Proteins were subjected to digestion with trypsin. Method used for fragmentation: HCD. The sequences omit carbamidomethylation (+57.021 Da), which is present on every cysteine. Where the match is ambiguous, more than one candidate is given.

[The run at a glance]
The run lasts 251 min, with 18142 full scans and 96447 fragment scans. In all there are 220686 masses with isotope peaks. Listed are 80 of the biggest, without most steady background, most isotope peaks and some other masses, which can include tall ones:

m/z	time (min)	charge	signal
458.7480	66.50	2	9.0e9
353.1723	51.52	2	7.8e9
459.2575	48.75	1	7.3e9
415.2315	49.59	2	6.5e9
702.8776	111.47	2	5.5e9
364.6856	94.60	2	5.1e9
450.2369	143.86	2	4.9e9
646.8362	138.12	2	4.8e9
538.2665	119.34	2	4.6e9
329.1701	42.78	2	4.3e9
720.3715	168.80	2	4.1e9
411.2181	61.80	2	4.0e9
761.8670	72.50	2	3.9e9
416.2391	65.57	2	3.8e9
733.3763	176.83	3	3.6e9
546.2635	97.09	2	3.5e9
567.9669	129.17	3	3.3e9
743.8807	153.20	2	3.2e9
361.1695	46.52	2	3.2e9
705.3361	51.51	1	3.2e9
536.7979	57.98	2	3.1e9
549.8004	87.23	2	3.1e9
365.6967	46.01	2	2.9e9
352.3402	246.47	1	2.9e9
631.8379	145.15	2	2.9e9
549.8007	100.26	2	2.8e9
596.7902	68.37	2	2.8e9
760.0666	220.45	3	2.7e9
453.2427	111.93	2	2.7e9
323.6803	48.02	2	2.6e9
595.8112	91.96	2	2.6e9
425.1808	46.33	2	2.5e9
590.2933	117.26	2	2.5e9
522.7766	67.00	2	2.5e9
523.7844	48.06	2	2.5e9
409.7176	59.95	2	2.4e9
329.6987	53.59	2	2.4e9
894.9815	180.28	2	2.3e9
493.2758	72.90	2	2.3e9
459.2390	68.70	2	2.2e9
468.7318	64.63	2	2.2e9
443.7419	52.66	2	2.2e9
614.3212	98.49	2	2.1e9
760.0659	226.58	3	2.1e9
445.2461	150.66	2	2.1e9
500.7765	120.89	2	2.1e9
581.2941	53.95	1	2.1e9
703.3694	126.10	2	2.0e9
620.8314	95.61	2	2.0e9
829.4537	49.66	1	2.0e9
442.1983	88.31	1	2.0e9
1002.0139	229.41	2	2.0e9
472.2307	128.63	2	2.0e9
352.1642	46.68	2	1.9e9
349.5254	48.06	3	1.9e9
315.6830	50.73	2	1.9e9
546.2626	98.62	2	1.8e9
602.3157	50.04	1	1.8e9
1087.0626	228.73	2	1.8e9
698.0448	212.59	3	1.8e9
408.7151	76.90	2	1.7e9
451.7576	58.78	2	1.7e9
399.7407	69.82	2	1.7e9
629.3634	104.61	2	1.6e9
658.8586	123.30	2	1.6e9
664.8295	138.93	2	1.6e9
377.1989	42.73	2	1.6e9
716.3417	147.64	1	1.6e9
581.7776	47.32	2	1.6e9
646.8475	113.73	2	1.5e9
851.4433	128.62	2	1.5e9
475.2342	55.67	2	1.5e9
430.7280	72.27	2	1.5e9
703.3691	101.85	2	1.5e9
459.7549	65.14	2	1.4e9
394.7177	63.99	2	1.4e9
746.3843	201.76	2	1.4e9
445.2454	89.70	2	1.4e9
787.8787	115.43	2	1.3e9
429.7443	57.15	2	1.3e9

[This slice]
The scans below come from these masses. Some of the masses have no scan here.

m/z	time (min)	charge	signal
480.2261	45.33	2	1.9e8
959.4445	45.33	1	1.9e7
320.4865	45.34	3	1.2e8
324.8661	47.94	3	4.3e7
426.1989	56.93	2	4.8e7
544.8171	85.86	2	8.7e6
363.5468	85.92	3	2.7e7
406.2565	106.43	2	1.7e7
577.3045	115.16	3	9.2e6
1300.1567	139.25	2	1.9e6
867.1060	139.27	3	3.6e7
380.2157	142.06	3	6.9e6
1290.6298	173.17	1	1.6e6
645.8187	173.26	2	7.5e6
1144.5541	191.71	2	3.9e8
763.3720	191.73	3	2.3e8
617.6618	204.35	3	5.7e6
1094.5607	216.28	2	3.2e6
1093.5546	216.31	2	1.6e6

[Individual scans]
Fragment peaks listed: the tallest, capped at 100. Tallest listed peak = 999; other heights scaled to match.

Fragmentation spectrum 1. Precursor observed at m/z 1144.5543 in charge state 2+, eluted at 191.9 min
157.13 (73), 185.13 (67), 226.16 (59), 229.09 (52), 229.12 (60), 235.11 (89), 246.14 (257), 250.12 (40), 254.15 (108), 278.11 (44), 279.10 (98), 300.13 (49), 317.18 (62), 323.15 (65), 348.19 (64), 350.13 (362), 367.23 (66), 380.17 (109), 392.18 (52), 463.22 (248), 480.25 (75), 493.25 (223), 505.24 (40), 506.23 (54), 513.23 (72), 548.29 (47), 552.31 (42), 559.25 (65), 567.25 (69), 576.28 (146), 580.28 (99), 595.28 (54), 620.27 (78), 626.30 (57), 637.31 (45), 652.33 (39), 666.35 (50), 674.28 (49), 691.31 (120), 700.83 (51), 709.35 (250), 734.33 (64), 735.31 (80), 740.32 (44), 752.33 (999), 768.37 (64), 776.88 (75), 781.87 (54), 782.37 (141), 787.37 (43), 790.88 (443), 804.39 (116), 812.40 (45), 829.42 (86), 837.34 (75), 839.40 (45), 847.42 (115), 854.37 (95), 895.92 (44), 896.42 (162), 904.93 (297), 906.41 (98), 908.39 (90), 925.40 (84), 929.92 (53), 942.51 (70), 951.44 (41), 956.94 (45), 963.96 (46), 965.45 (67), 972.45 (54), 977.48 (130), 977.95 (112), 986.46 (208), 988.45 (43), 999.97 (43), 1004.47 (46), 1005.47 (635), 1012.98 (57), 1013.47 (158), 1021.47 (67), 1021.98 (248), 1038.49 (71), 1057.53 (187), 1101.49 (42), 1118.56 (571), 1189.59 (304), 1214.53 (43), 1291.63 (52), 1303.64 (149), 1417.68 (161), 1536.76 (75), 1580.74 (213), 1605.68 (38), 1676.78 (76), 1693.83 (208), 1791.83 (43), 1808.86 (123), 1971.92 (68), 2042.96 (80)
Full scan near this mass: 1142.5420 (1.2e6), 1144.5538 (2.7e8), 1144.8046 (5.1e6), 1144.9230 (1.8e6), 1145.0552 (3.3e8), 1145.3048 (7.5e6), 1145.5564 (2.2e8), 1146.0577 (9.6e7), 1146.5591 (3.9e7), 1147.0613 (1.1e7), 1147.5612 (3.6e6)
What each peak is: 246.14: y2 +IN | 317.18: y3 +A | 480.25: y4 +Y | 1536.76: y14 | 323.15: b3 +ANH | 380.17: b4 +G | 493.25: b5 +I | 580.28: b6 +S | 637.31: b7 +G | 752.33: b8 +D | 906.41: b10 +PG | 1005.47: b11 +V | 1118.56: b12 +I | 1189.59: b13 +A | 1303.64: b14 +N | 652.33: b14^2 | 1417.68: b15 +N | 709.35: b15^2 | 1580.74: b16 +Y | 790.88: b16^2 | 1693.83: b17 +I | 847.42: b17^2 | 1808.86: b18 +D | 904.93: b18^2 | 1971.92: b19 +Y | 986.46: b19^2 | 2042.96: b20 +A | 1021.98: b20^2 | 229.12: y2-17 | 463.22: y4-17 | 735.31: b8-17 | 988.45: b11-17 | 700.83: b15-17^2 | 781.87: b16-18^2 | 782.37: b16-17^2 | 1791.83: b18-17 | 895.92: b18-18^2 | 896.42: b18-17^2 | 977.95: b19-17^2 | 1012.98: b20-18^2 | 1013.47: b20-17^2 | 977.48: a11 | 157.13: internal IA-28 | 185.13: internal IA | 229.09: internal NN | 235.11: internal YA | 250.12: internal NY-28 | 254.15: internal PGV | 278.11: internal NY | 279.10: internal DY | 300.13: internal ANN | 348.19: internal YAI | 350.13: internal DYA | 367.23: internal PGVI | 392.18: internal YID | 505.24: internal NNYI | 506.23: internal NYID | 552.31: internal PGVIAN
Possible identities: {"ANHGISGDPGVIANNYIDYAIN": "99%"}

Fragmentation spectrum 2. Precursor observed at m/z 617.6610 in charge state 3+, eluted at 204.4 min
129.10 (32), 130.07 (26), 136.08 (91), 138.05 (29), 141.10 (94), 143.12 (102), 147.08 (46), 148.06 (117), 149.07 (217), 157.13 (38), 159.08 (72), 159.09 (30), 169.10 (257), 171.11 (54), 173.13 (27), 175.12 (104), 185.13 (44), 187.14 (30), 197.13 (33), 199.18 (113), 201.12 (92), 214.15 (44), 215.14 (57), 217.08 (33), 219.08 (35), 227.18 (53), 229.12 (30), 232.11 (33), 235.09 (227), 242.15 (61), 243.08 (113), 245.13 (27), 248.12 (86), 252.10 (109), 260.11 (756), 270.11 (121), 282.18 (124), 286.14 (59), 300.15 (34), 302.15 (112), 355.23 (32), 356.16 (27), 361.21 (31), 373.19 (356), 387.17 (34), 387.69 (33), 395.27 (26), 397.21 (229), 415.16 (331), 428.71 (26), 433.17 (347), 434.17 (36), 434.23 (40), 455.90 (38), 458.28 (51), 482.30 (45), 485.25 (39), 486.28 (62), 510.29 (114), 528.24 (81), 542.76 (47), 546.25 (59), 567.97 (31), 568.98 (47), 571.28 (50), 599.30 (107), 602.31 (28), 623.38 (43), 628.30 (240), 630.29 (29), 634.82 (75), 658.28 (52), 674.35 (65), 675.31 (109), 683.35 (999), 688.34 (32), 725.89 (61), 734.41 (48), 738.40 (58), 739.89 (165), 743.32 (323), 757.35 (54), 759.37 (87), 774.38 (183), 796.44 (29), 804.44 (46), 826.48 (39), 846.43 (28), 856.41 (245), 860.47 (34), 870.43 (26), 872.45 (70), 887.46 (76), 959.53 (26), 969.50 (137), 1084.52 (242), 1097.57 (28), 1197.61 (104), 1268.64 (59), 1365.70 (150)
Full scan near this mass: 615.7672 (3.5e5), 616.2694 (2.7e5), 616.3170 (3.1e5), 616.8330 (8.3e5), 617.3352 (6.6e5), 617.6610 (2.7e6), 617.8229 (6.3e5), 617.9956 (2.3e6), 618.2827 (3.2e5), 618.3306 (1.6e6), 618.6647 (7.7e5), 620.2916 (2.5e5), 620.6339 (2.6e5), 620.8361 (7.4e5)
What each peak is: -
Possible identities: no peptide assigned

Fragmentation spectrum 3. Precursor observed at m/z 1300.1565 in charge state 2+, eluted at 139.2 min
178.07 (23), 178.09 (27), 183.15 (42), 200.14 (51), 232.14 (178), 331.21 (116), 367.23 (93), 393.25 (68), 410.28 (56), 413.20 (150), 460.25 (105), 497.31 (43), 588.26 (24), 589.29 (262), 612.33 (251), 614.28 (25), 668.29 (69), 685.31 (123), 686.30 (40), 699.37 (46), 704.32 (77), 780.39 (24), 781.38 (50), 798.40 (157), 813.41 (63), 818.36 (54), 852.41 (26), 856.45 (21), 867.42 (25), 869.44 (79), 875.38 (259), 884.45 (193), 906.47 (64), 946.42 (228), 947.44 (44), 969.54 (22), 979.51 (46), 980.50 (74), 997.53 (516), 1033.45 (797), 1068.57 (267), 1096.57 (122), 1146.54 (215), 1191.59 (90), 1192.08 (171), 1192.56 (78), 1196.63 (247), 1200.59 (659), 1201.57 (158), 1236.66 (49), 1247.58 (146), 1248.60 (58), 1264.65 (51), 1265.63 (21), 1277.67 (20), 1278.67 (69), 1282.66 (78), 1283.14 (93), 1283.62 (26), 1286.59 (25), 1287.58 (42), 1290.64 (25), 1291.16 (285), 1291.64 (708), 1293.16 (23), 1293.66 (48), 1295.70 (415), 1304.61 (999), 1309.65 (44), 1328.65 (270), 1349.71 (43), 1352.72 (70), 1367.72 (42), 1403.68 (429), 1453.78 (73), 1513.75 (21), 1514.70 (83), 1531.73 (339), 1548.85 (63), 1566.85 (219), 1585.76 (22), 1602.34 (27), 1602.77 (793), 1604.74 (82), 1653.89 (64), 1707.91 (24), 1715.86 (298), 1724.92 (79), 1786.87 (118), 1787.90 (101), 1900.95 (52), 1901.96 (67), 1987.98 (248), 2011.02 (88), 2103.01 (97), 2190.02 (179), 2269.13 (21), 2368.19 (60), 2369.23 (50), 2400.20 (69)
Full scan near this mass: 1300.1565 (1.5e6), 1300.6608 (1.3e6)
What each peak is: 232.14: y2 +GR | 331.21: y3 +V | 460.25: y4 +E | 589.29: y5 +E | 704.32: y6 +D | 818.36: y7 +N | 875.38: y8 +G | 946.42: y9 +A | 1033.45: y10 +S | 1146.54: y11 +I | 1247.58: y12 +T | 1304.61: y13 +G | 1403.68: y14 +V | 1531.73: y15 +Q | 1602.77: y16 +A | 1715.86: y17 +I | 1900.95: y19 +NA | 1987.98: y20 +S | 2103.01: y21 +D | 2190.02: y22 +S | 1200.59: y24^2 +PI | 200.14: b2 +AK | 410.28: b4 +PI | 497.31: b5 +S | 612.33: b6 +D | 699.37: b7 +S | 813.41: b8 +N | 884.45: b9 +A | 997.53: b10 +I | 1068.57: b11 +A | 1196.63: b12 +Q | 1295.70: b13 +V | 1352.72: b14 +G | 1566.85: b16 +TI | 1653.89: b17 +S | 1724.92: b18 +A | 2011.02: b21 +GND | 2368.19: b24 +EEV | 686.30: y6-18 | 1286.59: y13-18 | 1287.58: y13-17 | 1514.70: y15-17 | 1585.76: y16-17 | 1191.59: y24-18^2 | 1192.08: y24-17^2 | 393.25: b4-17 | 867.42: b9-17 | 979.51: b10-18 | 980.50: b10-17 | 1278.67: b13-17 | 1548.85: b16-18 | 856.45: a9 | 969.54: a10 | 1291.64: precursor-17^2 | 413.20: internal PISD | 614.28: internal PISDSN | 1901.96: y19 iso1
Possible identities: {"AKPISDSNAIAQVGTISAGNDEEVGR": "99%"}

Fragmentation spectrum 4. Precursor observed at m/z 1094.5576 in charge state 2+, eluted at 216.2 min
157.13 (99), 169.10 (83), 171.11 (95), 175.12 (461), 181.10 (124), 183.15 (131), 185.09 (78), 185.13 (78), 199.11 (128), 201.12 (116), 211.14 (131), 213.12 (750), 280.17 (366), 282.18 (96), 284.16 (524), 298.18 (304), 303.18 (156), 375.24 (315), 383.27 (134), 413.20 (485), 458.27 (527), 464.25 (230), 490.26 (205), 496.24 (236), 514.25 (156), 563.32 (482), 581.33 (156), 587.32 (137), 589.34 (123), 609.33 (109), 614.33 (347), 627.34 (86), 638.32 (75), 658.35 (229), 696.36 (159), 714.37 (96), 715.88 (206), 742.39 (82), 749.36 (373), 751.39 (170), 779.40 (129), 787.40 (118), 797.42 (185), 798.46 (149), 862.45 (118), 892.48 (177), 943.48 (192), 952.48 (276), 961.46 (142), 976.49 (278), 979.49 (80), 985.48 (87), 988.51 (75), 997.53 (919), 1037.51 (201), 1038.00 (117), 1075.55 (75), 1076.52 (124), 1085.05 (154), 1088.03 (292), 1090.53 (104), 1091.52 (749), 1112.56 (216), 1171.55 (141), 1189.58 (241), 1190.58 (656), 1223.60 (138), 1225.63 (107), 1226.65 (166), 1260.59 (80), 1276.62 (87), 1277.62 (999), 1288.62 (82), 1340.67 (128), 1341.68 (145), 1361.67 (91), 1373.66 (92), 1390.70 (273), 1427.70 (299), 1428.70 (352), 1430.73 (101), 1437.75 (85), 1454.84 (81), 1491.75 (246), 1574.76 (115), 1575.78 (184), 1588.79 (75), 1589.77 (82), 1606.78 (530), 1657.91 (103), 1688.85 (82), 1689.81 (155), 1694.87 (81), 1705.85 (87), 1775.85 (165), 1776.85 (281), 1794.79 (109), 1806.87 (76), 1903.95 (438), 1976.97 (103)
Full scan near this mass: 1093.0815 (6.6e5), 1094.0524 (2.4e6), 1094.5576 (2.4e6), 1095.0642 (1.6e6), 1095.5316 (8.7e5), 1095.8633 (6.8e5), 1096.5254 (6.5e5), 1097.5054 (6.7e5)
What each peak is: 175.12: y1 +R | 458.27: y4 +PSV | 587.32: y5 +E | 658.35: y6 +A | 787.40: y7 +E | 997.53: y9 +PL | 1112.56: y10 +D | 1225.63: y11 +L | 1340.67: y12 +D | 1427.70: y13 +S | 1574.76: y14 +F | 1775.85: y16 +SN | 211.14: b2 +LP | 298.18: b3 +S | 961.46: b9 | 1189.58: b11 +LD | 280.17: b3-18 | 183.15: a2 | 1085.05: precursor-17^2 | 284.16: internal PSV | 413.20: internal EPSV | 1190.58: b11 iso1 | 1341.68: y12 iso1 | 1428.70: y13 iso1 | 1776.85: y16 iso1
Possible identities: {"LPSLSNFSDLDPLEAEPSVR isolated at M+2": "99%"}

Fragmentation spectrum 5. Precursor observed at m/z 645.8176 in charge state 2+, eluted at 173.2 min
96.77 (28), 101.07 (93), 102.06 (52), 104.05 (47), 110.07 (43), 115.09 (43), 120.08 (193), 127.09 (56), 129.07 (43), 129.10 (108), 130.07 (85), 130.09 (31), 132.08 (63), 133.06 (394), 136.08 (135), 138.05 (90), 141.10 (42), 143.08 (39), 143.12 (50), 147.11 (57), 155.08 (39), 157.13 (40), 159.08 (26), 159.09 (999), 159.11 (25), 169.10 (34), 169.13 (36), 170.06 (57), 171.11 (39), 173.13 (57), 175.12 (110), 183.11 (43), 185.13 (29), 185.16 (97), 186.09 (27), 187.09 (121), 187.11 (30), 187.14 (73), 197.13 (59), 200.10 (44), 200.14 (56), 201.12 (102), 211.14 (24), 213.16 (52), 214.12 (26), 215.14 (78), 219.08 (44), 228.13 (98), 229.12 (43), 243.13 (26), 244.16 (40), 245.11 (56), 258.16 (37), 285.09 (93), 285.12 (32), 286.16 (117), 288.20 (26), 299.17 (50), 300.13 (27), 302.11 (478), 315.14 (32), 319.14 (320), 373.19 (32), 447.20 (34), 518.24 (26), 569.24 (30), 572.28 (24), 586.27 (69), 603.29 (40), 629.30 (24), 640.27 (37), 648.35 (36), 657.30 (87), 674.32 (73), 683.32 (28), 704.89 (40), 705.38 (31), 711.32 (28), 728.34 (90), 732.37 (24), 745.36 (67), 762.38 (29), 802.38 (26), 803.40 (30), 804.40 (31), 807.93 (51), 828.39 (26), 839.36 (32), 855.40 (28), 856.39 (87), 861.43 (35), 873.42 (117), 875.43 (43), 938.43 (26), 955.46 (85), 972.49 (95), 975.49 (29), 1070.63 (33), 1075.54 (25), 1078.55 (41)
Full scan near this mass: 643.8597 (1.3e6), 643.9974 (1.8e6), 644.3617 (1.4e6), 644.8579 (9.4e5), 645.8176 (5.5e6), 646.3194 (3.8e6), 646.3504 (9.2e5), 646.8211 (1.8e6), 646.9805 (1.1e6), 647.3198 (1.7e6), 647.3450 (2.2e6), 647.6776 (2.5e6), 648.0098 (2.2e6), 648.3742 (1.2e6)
What each peak is: 133.06: y1 +N | 319.14: y2 +W | 802.38: y7 | 129.07: b2 +AG | 228.13: b3 +V | 603.29: b6 +FNN | 674.32: b7 +A | 745.36: b8 +A | 873.42: b9 +Q | 972.49: b10 +V | 302.11: y2-17 | 586.27: b6-17 | 657.30: b7-17 | 728.34: b8-17 | 856.39: b9-17 | 955.46: b10-17 | 101.07: a2 | 200.14: a3 | 115.09: internal AA-28 | 143.08: internal AA | 186.09: internal NA | 200.10: internal AQ | 258.16: internal VW-28 | 286.16: internal VW | 299.17: internal AQV | 300.13: internal NNA | 447.20: internal FNNA | 120.08: imm F | 159.09: imm W
Possible identities: {"AGVFNNAAQVWN": "99%"}

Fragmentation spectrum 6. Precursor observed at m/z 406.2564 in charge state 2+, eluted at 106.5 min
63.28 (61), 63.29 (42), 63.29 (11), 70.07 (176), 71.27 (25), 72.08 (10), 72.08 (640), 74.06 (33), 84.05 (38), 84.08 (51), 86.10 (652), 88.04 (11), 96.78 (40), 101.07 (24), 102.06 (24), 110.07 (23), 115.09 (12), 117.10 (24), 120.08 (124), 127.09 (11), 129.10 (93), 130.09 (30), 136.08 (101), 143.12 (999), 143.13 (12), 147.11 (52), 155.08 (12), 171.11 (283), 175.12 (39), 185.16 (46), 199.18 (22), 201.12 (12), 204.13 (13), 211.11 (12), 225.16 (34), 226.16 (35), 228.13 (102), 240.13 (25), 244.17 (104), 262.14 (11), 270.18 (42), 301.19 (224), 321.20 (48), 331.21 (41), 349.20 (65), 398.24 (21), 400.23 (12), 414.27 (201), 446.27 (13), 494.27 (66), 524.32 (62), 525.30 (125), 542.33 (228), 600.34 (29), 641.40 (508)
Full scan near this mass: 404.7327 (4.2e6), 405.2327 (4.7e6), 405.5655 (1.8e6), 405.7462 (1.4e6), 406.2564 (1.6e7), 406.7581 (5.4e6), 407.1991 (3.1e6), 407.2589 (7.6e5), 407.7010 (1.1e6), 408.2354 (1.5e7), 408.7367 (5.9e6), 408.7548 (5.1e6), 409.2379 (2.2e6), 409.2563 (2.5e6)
What each peak is: 147.11: y1 +K | 244.17: y2 +P | 301.19: y3 +G | 414.27: y4 +L | 542.33: y5 +Q | 641.40: y6 +V | 321.20: y6^2 | 171.11: b2 +GL | 270.18: b3 +V | 398.24: b4 +Q | 129.10: y1-18 | 130.09: y1-17 | 226.16: y2-18 | 525.30: y5-17 | 143.12: a2 | 127.09: internal GP-28 | 155.08: internal GP | 228.13: internal VQ | 70.07: imm P | 72.08: imm V | 84.05: imm Q-17 | 84.08: imm K-17 | 86.10: imm L/I | 101.07: imm Q
Possible identities: {"GLVQLGPK": "99%"}

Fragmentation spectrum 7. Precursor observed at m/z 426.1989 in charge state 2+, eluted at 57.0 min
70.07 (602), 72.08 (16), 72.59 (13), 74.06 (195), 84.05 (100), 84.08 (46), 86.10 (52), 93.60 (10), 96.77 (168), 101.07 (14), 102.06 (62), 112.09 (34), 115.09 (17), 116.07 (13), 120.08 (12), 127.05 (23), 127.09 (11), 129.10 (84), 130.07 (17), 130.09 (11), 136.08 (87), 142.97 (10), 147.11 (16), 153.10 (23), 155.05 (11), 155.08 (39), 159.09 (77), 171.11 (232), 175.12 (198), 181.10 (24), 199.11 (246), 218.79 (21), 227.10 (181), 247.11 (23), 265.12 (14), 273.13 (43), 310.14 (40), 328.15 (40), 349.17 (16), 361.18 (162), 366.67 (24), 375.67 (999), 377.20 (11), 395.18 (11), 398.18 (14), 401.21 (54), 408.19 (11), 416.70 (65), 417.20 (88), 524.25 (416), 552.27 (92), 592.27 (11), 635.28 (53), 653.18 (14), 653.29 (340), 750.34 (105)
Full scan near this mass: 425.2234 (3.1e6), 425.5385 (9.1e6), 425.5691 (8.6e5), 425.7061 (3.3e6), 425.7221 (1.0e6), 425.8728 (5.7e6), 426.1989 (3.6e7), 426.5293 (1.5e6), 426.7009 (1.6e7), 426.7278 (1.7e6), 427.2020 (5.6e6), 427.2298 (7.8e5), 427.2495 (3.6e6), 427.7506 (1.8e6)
What each peak is: 175.12: y1 +R | 361.18: y3 +GE | 524.25: y4 +Y | 653.29: y5 +E | 750.34: y6 +P | 375.67: y6^2 | 199.11: b2 +TP | 328.15: b3 +E | 635.28: y5-18 | 366.67: y6-18^2 | 181.10: b2-18 | 310.14: b3-18 | 74.06: a1 | 171.11: a2 | 417.20: precursor-18^2 | 227.10: internal PE | 70.07: imm P | 84.05: imm E-18 | 102.06: imm E | 112.09: imm R-17 | 136.08: imm Y
Possible identities: {"TPEYGER": "99%"}

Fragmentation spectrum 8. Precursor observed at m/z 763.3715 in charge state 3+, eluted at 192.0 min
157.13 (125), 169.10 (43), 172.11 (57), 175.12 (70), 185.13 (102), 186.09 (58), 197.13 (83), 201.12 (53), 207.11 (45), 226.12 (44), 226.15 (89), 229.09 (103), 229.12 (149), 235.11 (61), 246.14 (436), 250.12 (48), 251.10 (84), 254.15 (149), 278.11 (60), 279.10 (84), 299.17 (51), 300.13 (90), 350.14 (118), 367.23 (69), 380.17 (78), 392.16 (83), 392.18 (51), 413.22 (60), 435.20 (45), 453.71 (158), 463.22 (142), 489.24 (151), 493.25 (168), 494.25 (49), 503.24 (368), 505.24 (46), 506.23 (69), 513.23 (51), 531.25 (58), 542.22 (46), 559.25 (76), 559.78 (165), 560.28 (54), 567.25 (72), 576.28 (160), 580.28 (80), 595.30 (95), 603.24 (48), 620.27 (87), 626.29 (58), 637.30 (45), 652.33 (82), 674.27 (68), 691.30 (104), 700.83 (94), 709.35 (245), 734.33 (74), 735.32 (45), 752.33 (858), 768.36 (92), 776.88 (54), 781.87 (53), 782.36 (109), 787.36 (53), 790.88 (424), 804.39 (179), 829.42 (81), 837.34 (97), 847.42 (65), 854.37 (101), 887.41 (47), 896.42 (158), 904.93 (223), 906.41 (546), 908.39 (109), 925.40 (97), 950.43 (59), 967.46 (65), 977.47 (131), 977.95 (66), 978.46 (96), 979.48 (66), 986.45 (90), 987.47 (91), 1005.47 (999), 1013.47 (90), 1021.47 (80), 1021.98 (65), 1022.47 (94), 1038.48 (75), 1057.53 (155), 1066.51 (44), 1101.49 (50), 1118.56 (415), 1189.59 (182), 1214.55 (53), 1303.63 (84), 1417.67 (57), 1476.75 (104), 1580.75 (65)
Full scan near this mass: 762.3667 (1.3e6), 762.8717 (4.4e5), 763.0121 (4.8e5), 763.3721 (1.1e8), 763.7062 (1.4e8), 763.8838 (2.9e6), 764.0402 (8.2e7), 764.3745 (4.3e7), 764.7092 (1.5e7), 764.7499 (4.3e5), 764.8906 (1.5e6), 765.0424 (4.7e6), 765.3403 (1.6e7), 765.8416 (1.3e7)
Same neutral mass as scan 1, at another charge and at about the same time. The peaks in common include scan 1's b15, b15^2, b16, b16^2, b17^2, b18^2, b20^2 and y2.
What each peak is: 246.14: y2 +IN | 186.09: b2 +AN | 380.17: b4 +HG | 493.25: b5 +I | 580.28: b6 +S | 637.30: b7 +G | 752.33: b8 +D | 906.41: b10 +PG | 453.71: b10^2 | 1005.47: b11 +V | 503.24: b11^2 | 1118.56: b12 +I | 559.78: b12^2 | 1189.59: b13 +A | 595.30: b13^2 | 1303.63: b14 +N | 1417.67: b15 +N | 709.35: b15^2 | 1580.75: b16 +Y | 790.88: b16^2 | 847.42: b17^2 +I | 904.93: b18^2 +D | 1021.98: b20^2 +YA | 229.12: y2-17 | 299.17: y3-18 | 463.22: y4-17 | 967.46: y8-18 | 734.33: b8-18 | 987.47: b11-18 | 700.83: b15-17^2 | 781.87: b16-18^2 | 782.36: b16-17^2 | 896.42: b18-17^2 | 977.95: b19-17^2 | 1013.47: b20-17^2 | 977.47: a11 | 157.13: internal IA-28 | 185.13: internal IA | 201.12: internal IS | 207.11: internal YA-28 | 229.09: internal NN | 235.11: internal YA | 250.12: internal NY-28 | 251.10: internal DY-28 | 254.15: internal PGV | 278.11: internal NY | 279.10: internal DY | 300.13: internal ANN | 350.14: internal DYA | 367.23: internal PGVI | 392.16: internal NNY | 392.18: internal YID | 413.22: internal IANN | 505.24: internal NNYI | 506.23: internal NYID
Possible identities: {"ANHGISGDPGVIANNYIDYAIN": "99%"}

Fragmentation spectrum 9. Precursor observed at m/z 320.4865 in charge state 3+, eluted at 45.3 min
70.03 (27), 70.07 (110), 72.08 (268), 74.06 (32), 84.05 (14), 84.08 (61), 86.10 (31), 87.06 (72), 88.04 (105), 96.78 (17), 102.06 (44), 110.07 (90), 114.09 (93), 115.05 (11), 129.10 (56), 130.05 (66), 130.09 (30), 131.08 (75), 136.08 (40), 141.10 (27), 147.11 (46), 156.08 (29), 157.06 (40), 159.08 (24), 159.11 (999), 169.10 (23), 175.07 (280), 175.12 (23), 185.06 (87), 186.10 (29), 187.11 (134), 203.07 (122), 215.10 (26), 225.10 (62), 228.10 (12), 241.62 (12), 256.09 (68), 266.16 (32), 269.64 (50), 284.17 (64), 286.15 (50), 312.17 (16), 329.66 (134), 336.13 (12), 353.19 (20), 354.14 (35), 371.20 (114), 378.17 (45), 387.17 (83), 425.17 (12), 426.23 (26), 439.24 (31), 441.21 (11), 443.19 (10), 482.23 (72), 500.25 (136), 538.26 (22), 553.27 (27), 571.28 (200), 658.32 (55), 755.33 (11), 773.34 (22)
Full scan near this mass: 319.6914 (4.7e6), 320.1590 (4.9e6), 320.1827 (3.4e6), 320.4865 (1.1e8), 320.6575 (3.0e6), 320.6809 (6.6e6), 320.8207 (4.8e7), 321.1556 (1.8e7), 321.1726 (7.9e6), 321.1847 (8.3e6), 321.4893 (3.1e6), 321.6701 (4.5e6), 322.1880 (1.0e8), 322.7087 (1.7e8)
What each peak is: 147.11: y1 +K | 74.06: y1^2 | 284.17: y2 +H | 371.20: y3 +S | 186.10: y3^2 | 500.25: y4 +E | 571.28: y5 +A | 286.15: y5^2 | 658.32: y6 +S | 329.66: y6^2 | 773.34: y7 +D | 387.17: y7^2 | 187.11: b2 +SV | 129.10: y1-18 | 130.09: y1-17 | 266.16: y2-18 | 353.19: y3-18 | 482.23: y4-18 | 241.62: y4-18^2 | 553.27: y5-18 | 755.33: y7-18 | 378.17: y7-18^2 | 169.10: b2-18 | 159.11: a2 | 131.08: internal SA-28 | 159.08: internal SA | 175.07: internal DS-28 | 185.06: internal DS-18 | 203.07: internal DS | 215.10: internal VD | 225.10: internal SH | 336.13: internal ESH-18 | 354.14: internal ESH | 72.08: imm V | 84.05: imm E-18 | 84.08: imm K-17 | 88.04: imm D | 102.06: imm E | 110.07: imm H
Possible identities: {"SVDSAESHK": "99%"}

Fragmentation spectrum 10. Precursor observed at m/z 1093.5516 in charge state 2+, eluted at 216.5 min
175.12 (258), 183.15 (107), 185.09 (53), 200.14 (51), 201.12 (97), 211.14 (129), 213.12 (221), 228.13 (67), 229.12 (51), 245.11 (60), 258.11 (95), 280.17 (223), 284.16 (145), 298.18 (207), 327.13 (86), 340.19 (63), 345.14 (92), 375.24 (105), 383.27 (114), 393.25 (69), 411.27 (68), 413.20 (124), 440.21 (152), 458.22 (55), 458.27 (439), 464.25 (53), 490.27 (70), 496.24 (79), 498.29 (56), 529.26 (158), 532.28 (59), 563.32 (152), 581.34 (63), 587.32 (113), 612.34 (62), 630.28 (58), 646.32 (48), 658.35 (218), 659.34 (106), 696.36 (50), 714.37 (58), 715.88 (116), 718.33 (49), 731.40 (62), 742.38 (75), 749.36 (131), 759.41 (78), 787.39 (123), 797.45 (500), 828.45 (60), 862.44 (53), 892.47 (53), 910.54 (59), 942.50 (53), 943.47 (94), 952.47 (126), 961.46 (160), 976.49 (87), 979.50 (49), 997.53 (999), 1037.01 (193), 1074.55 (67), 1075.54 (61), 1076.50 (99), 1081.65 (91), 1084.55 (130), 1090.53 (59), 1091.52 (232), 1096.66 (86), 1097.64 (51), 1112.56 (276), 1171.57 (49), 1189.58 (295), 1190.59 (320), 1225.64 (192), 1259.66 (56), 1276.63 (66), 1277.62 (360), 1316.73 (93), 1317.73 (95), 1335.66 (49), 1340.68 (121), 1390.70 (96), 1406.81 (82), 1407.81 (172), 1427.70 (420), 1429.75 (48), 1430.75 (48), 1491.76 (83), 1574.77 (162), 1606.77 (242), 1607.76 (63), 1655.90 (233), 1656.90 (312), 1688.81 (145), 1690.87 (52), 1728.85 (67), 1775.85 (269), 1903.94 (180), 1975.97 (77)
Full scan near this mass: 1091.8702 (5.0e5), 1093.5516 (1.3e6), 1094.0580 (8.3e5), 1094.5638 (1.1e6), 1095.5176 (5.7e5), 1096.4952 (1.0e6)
What each peak is: 175.12: y1 +R | 458.27: y4 +PSV | 587.32: y5 +E | 658.35: y6 +A | 787.39: y7 +E | 997.53: y9 +PL | 1112.56: y10 +D | 1225.64: y11 +L | 1340.68: y12 +D | 1427.70: y13 +S | 1574.77: y14 +F | 1688.81: y15 +N | 1775.85: y16 +S | 1975.97: y18 +SL | 1037.01: y19^2 +P | 211.14: b2 +LP | 298.18: b3 +S | 498.29: b5 +LS | 612.34: b6 +N | 759.41: b7 +F | 961.46: b9 +SD | 1074.55: b10 +L | 1189.58: b11 +D | 1728.85: b16 | 280.17: b3-18 | 393.25: b4-18 | 742.38: b7-17 | 1171.57: b11-18 | 183.15: a2 | 1084.55: precursor-18^2 | 185.09: internal PS | 201.12: internal SL | 229.12: internal DL | 284.16: internal PSV | 340.19: internal PLE | 413.20: internal EPSV | 646.32: internal PSLSNF | 1190.59: b11 iso1
Possible identities: {"LPSLSNFSDLDPLEAEPSVR": "99%"}

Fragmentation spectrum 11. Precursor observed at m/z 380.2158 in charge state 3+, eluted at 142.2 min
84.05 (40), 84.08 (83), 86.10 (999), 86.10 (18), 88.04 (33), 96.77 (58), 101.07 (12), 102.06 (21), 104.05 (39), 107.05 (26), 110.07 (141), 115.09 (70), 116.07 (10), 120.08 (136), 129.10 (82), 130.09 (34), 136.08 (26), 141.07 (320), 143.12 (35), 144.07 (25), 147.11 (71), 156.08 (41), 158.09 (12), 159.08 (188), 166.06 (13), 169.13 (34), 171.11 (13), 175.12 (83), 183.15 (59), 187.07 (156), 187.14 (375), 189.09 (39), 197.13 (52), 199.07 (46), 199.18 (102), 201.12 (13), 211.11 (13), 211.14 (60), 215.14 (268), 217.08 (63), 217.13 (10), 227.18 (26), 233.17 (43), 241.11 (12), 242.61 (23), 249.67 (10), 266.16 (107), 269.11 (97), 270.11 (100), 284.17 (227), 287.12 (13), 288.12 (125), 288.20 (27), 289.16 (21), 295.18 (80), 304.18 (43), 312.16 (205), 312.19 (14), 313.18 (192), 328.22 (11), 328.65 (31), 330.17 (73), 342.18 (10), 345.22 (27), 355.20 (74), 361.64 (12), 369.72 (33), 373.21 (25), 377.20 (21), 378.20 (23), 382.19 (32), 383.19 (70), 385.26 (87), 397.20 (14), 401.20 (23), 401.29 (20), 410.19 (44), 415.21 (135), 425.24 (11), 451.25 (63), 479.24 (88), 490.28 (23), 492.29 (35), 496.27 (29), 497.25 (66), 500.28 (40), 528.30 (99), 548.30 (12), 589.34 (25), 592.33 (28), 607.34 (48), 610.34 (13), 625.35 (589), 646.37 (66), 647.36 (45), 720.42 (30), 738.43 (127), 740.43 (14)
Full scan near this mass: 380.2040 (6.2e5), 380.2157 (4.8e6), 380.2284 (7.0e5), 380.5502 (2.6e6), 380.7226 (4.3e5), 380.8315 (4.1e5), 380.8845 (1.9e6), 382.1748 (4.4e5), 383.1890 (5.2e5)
What each peak is: 175.12: y1 +R | 625.35: y4 +RFF | 313.18: y4^2 | 738.43: y5 +L | 369.72: y5^2 | 217.08: b2 +TD | 288.12: b3 +A | 401.20: b4 +I | 158.09: y1-17 | 304.18: y2-18 | 607.34: y4-18 | 199.07: b2-18 | 270.11: b3-18 | 383.19: b4-18 | 496.27: b5-18 | 189.09: a2 | 373.21: a4 | 86.10: imm L/I | 88.04: imm D | 120.08: imm F
Possible identities: {"TDAILRFFR": "80%"}

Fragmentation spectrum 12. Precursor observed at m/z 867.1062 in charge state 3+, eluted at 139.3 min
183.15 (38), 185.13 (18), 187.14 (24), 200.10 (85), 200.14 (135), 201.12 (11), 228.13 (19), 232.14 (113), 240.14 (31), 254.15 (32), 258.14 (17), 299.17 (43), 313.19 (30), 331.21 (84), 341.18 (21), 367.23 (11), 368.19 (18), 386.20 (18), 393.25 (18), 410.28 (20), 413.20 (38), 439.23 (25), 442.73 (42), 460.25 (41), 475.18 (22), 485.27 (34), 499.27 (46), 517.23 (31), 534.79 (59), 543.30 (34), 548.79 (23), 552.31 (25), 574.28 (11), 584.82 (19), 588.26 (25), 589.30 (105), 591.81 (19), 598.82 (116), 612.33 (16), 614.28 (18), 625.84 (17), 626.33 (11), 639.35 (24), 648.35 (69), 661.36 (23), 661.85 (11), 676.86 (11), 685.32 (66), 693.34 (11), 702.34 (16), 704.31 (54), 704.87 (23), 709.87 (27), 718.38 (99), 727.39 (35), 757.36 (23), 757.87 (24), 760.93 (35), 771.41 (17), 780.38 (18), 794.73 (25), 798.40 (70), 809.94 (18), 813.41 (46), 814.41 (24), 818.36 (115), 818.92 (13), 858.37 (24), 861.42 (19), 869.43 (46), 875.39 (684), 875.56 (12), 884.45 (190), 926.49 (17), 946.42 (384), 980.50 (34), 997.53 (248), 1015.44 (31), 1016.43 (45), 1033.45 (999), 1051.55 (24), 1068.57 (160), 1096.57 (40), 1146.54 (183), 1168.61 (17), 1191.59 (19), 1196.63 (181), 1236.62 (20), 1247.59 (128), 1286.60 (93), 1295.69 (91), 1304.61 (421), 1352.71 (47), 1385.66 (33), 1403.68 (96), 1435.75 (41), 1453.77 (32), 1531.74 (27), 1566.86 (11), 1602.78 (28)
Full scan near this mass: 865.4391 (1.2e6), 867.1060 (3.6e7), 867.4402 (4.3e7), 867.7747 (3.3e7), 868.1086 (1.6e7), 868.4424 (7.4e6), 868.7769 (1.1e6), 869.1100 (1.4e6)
The same neutral mass as scan 3, at another charge and at about the same time. Recurring here: that scan's y9, y10, y11, y12, y13, y14, y15 and y16.
What each peak is: 232.14: y2 +GR | 331.21: y3 +V | 460.25: y4 +E | 589.30: y5 +E | 704.31: y6 +D | 818.36: y7 +N | 875.39: y8 +G | 946.42: y9 +A | 1033.45: y10 +S | 517.23: y10^2 | 1146.54: y11 +I | 1247.59: y12 +T | 1304.61: y13 +G | 1403.68: y14 +V | 702.34: y14^2 | 1531.74: y15 +Q | 1602.78: y16 +A | 200.14: b2 +AK | 410.28: b4 +PI | 813.41: b8 | 884.45: b9 +A | 442.73: b9^2 | 997.53: b10 +I | 499.27: b10^2 | 1068.57: b11 +A | 534.79: b11^2 | 1196.63: b12 +Q | 598.82: b12^2 | 1295.69: b13 +V | 648.35: b13^2 | 1352.71: b14 +G | 676.86: b14^2 | 1453.77: b15 +T | 727.39: b15^2 | 1566.86: b16 +I | 1015.44: y10-18 | 1016.43: y10-17 | 1286.60: y13-18 | 1385.66: y14-18 | 693.34: y14-18^2 | 757.36: y15-18^2 | 1191.59: y24-18^2 | 393.25: b4-17 | 341.18: b7-18^2 | 980.50: b10-17 | 1051.55: b11-17 | 639.35: b13-18^2 | 1435.75: b15-18 | 718.38: b15-18^2 | 818.92: b17-17^2 | 861.42: precursor-17^3 | 185.13: internal AI | 200.10: internal AQ | 201.12: internal IS | 228.13: internal QV | 240.14: internal VGT-18 | 258.14: internal VGT | 299.17: internal NAI | 313.19: internal IAQ | 386.20: internal SNAI | 413.20: internal PISD | 614.28: internal PISDSN
Possible identities: {"AKPISDSNAIAQVGTISAGNDEEVGR": "99%"}

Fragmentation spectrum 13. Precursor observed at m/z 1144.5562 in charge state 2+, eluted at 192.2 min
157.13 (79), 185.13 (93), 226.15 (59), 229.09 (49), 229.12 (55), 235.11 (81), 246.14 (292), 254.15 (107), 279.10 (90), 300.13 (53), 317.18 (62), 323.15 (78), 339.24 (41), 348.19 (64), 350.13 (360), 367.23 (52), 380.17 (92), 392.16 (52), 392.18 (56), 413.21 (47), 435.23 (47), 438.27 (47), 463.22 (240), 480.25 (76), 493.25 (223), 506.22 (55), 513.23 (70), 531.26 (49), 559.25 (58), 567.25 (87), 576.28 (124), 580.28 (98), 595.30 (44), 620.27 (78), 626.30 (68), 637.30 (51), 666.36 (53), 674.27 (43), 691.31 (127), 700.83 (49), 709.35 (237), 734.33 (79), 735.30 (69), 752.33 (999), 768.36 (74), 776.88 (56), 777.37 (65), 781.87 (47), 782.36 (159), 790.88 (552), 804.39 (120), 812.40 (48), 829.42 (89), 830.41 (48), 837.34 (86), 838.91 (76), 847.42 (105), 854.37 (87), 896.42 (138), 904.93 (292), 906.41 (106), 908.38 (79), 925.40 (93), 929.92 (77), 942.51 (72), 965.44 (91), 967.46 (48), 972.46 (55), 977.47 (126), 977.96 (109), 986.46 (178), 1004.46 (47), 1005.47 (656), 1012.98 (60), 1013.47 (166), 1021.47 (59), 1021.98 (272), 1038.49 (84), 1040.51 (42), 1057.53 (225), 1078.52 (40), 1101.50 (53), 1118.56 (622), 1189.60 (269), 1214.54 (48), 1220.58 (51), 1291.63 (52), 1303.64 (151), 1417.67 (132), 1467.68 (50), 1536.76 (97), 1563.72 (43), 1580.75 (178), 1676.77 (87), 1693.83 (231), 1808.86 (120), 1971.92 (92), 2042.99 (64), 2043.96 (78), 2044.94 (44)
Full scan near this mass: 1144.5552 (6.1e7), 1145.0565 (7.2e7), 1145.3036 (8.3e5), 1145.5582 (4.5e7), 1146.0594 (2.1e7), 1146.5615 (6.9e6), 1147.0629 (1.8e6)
Same precursor as scan 1 and at about the same time. The peaks in common include scan 1's b18^2, b19, b19^2, b20^2, y2, y3, y4 and y14.
What each peak is: 246.14: y2 +IN | 317.18: y3 +A | 480.25: y4 +Y | 1536.76: y14 | 323.15: b3 +ANH | 380.17: b4 +G | 493.25: b5 +I | 580.28: b6 +S | 637.30: b7 +G | 752.33: b8 +D | 906.41: b10 +PG | 1005.47: b11 +V | 1118.56: b12 +I | 1189.60: b13 +A | 595.30: b13^2 | 1303.64: b14 +N | 1417.67: b15 +N | 709.35: b15^2 | 1580.75: b16 +Y | 790.88: b16^2 | 1693.83: b17 +I | 847.42: b17^2 | 1808.86: b18 +D | 904.93: b18^2 | 1971.92: b19 +Y | 986.46: b19^2 | 1021.98: b20^2 +A | 1078.52: b21^2 +I | 229.12: y2-17 | 463.22: y4-17 | 967.46: y8-18 | 734.33: b8-18 | 735.30: b8-17 | 700.83: b15-17^2 | 1563.72: b16-17 | 781.87: b16-18^2 | 782.36: b16-17^2 | 838.91: b17-17^2 | 896.42: b18-17^2 | 977.96: b19-17^2 | 1012.98: b20-18^2 | 1013.47: b20-17^2 | 977.47: a11 | 157.13: internal IA-28 | 185.13: internal IA | 229.09: internal NN | 235.11: internal YA | 254.15: internal PGV | 279.10: internal DY | 300.13: internal ANN | 348.19: internal YAI | 350.13: internal DYA | 367.23: internal PGVI | 392.16: internal NNY | 392.18: internal YID | 413.21: internal IANN | 438.27: internal PGVIA | 506.22: internal NYID
Possible identities: {"ANHGISGDPGVIANNYIDYAIN": "99%"}

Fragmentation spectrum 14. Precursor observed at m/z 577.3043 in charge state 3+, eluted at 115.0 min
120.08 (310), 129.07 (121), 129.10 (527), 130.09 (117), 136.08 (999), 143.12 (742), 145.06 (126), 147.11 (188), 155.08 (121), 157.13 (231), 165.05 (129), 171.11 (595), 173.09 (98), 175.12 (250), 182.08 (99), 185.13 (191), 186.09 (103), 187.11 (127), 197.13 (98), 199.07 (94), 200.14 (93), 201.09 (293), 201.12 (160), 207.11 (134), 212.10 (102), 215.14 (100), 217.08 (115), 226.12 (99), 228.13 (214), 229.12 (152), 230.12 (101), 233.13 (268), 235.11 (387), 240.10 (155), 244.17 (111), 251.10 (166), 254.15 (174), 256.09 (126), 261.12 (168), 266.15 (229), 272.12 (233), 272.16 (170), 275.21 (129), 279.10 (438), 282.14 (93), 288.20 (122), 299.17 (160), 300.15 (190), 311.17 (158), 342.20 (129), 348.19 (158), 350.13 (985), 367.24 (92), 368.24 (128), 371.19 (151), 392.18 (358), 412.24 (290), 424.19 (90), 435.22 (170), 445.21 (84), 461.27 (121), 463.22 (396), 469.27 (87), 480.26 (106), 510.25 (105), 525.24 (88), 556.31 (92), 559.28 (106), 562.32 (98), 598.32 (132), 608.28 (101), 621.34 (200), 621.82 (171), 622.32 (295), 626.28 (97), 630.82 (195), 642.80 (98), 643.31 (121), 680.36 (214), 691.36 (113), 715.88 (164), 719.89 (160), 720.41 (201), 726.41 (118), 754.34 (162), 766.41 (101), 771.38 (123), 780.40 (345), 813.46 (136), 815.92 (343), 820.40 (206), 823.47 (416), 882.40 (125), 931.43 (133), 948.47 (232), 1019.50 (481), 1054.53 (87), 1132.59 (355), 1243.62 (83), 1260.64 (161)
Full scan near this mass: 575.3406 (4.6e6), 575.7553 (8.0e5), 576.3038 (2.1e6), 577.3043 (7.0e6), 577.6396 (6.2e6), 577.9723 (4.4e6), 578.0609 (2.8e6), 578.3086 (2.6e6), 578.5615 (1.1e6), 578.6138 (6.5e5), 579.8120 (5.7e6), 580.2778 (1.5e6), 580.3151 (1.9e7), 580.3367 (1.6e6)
What each peak is: 147.11: y1 +K | 275.21: y2 +K | 461.27: y4 +GE | 562.32: y5 +T | 691.36: y6 +E | 820.40: y7 +E | 948.47: y8 +Q | 1019.50: y9 +A | 510.25: y9^2 | 1132.59: y10 +L | 1260.64: y11 +Q | 630.82: y11^2 | 680.36: y12^2 +V | 715.88: y13^2 +A | 780.40: y14^2 +E | 815.92: y15^2 +A | 171.11: b2 +VA | 300.15: b3 +E | 371.19: b4 +A | 598.32: b6 +VQ | 129.10: y1-18 | 130.09: y1-17 | 931.43: y8-17 | 1243.62: y11-17 | 621.82: y11-18^2 | 622.32: y11-17^2 | 771.38: y14-18^2 | 282.14: b3-18 | 143.12: a2 | 272.16: a3 | 272.12: internal AEA | 299.17: internal AVQ
Possible identities: {"VAEAVQLAQEETGEKK": "99%"}

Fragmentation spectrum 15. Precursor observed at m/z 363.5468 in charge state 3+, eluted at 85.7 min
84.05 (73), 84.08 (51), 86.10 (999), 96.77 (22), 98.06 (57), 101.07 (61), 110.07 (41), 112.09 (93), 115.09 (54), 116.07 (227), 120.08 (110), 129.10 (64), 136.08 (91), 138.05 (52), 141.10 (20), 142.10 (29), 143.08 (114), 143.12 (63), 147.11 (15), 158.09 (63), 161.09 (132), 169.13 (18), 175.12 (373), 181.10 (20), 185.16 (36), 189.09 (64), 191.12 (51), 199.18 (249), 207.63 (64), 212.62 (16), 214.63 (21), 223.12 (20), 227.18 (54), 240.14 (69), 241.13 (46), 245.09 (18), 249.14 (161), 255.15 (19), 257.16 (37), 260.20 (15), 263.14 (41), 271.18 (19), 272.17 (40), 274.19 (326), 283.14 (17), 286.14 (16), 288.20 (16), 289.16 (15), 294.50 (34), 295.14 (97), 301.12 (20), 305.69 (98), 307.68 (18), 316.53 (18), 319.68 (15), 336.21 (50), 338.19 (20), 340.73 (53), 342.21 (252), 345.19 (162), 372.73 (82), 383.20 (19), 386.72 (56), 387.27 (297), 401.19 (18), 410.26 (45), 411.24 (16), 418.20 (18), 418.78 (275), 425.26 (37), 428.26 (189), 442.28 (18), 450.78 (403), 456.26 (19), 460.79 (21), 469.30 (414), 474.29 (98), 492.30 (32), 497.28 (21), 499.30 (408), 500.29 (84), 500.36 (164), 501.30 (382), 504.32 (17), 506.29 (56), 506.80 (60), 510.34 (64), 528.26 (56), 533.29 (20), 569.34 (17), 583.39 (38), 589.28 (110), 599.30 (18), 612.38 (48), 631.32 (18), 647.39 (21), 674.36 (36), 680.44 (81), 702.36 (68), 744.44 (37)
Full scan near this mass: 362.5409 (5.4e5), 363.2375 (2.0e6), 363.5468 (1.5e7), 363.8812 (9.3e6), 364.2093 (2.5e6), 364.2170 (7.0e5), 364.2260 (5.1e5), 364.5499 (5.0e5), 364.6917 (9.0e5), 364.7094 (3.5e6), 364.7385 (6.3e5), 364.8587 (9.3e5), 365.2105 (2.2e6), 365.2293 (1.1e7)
What each peak is: 175.12: y1 +R | 274.19: y2 +V | 387.27: y3 +L | 500.36: y4 +L | 647.39: y5 +M[Oxidation] | 744.44: y6 +P | 372.73: y6^2 | 450.78: y7^2 +R | 501.30: y8^2 +T | 189.09: b2 +ST | 345.19: b3 +R | 589.28: b5 +PM[Oxidation] | 295.14: b5^2 | 702.36: b6 +L | 158.09: y1-17 | 257.16: y2-17 | 583.39: y5-64 | 340.73: y6-64^2 | 418.78: y7-64^2 | 469.30: y8-64^2 | 492.30: y8-18^2 | 212.62: b4-18^2 | 286.14: b5-18^2 | 161.09: a2 | 674.36: a6 | 342.21: precursor-64^3 | 199.18: internal LL-28 | 227.18: internal LL | 245.09: internal PM[Oxidation] | 401.19: internal RPM[Oxidation] | 86.10: imm L/I | 112.09: imm R-17
Possible identities: {"STRPM[Oxidation]LLVR": "95%"}

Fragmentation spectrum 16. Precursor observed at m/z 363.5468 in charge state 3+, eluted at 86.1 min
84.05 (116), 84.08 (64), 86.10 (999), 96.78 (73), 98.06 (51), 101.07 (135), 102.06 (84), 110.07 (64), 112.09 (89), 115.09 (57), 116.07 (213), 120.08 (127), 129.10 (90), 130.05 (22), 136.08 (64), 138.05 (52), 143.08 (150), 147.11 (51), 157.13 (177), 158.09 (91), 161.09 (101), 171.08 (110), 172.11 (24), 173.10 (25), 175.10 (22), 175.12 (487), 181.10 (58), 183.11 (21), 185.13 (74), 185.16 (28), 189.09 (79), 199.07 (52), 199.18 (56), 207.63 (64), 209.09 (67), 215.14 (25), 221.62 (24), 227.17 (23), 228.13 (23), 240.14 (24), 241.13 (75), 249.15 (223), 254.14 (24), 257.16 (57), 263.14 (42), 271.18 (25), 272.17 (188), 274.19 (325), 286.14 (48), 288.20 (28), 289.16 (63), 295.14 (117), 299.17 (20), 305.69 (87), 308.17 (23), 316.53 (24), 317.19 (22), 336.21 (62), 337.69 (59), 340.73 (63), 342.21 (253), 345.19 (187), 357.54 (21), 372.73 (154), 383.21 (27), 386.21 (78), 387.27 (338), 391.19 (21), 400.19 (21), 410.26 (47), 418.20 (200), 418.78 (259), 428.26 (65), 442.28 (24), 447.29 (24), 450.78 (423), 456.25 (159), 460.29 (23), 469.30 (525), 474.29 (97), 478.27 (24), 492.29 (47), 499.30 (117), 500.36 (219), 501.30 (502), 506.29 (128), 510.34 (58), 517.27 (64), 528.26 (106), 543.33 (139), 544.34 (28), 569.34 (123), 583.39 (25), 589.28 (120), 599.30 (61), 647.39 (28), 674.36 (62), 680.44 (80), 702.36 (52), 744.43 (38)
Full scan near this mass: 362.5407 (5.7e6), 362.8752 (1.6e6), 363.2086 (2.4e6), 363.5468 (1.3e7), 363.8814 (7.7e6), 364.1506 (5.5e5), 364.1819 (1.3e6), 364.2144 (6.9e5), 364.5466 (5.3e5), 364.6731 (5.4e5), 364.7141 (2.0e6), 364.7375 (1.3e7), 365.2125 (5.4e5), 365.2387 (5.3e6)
The same precursor as scan 15 and at about the same time. The peaks in common include that scan's y1, y2, y3, y4, y5, y6^2, y7^2 and y8^2.
What each peak is: 175.12: y1 +R | 274.19: y2 +V | 387.27: y3 +L | 500.36: y4 +L | 647.39: y5 +M[Oxidation] | 372.73: y6^2 +P | 450.78: y7^2 +R | 501.30: y8^2 +T | 189.09: b2 +ST | 345.19: b3 +R | 173.10: b3^2 | 221.62: b4^2 +P | 589.28: b5 +M[Oxidation] | 295.14: b5^2 | 702.36: b6 +L | 158.09: y1-17 | 257.16: y2-17 | 583.39: y5-64 | 680.44: y6-64 | 340.73: y6-64^2 | 418.78: y7-64^2 | 469.30: y8-64^2 | 492.29: y8-18^2 | 171.08: b2-18 | 286.14: b5-18^2 | 161.09: a2 | 317.19: a3 | 342.21: precursor-64^3 | 357.54: precursor-18^3 | 199.18: internal LL-28 | 227.17: internal LL | 86.10: imm L/I | 112.09: imm R-17
Possible identities: {"STRPM[Oxidation]LLVR": "98%"}

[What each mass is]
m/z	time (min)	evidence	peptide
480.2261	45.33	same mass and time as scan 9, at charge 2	SVDSAESHK
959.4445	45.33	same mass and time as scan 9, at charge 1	SVDSAESHK
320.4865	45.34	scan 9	SVDSAESHK
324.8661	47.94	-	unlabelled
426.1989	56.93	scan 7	TPEYGER
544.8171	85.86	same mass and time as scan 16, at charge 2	STRPM[Oxidation]LLVR
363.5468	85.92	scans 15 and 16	STRPM[Oxidation]LLVR
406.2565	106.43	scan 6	GLVQLGPK
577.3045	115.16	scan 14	VAEAVQLAQEETGEKK
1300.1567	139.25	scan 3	AKPISDSNAIAQVGTISAGNDEEVGR
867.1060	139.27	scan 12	AKPISDSNAIAQVGTISAGNDEEVGR
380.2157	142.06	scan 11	TDAILRFFR (uncertain)
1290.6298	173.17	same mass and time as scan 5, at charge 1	AGVFNNAAQVWN
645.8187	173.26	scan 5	AGVFNNAAQVWN
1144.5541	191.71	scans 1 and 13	ANHGISGDPGVIANNYIDYAIN
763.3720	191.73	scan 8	ANHGISGDPGVIANNYIDYAIN
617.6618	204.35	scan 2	unlabelled
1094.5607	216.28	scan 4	LPSLSNFSDLDPLEAEPSVR isolated at M+2
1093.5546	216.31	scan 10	LPSLSNFSDLDPLEAEPSVR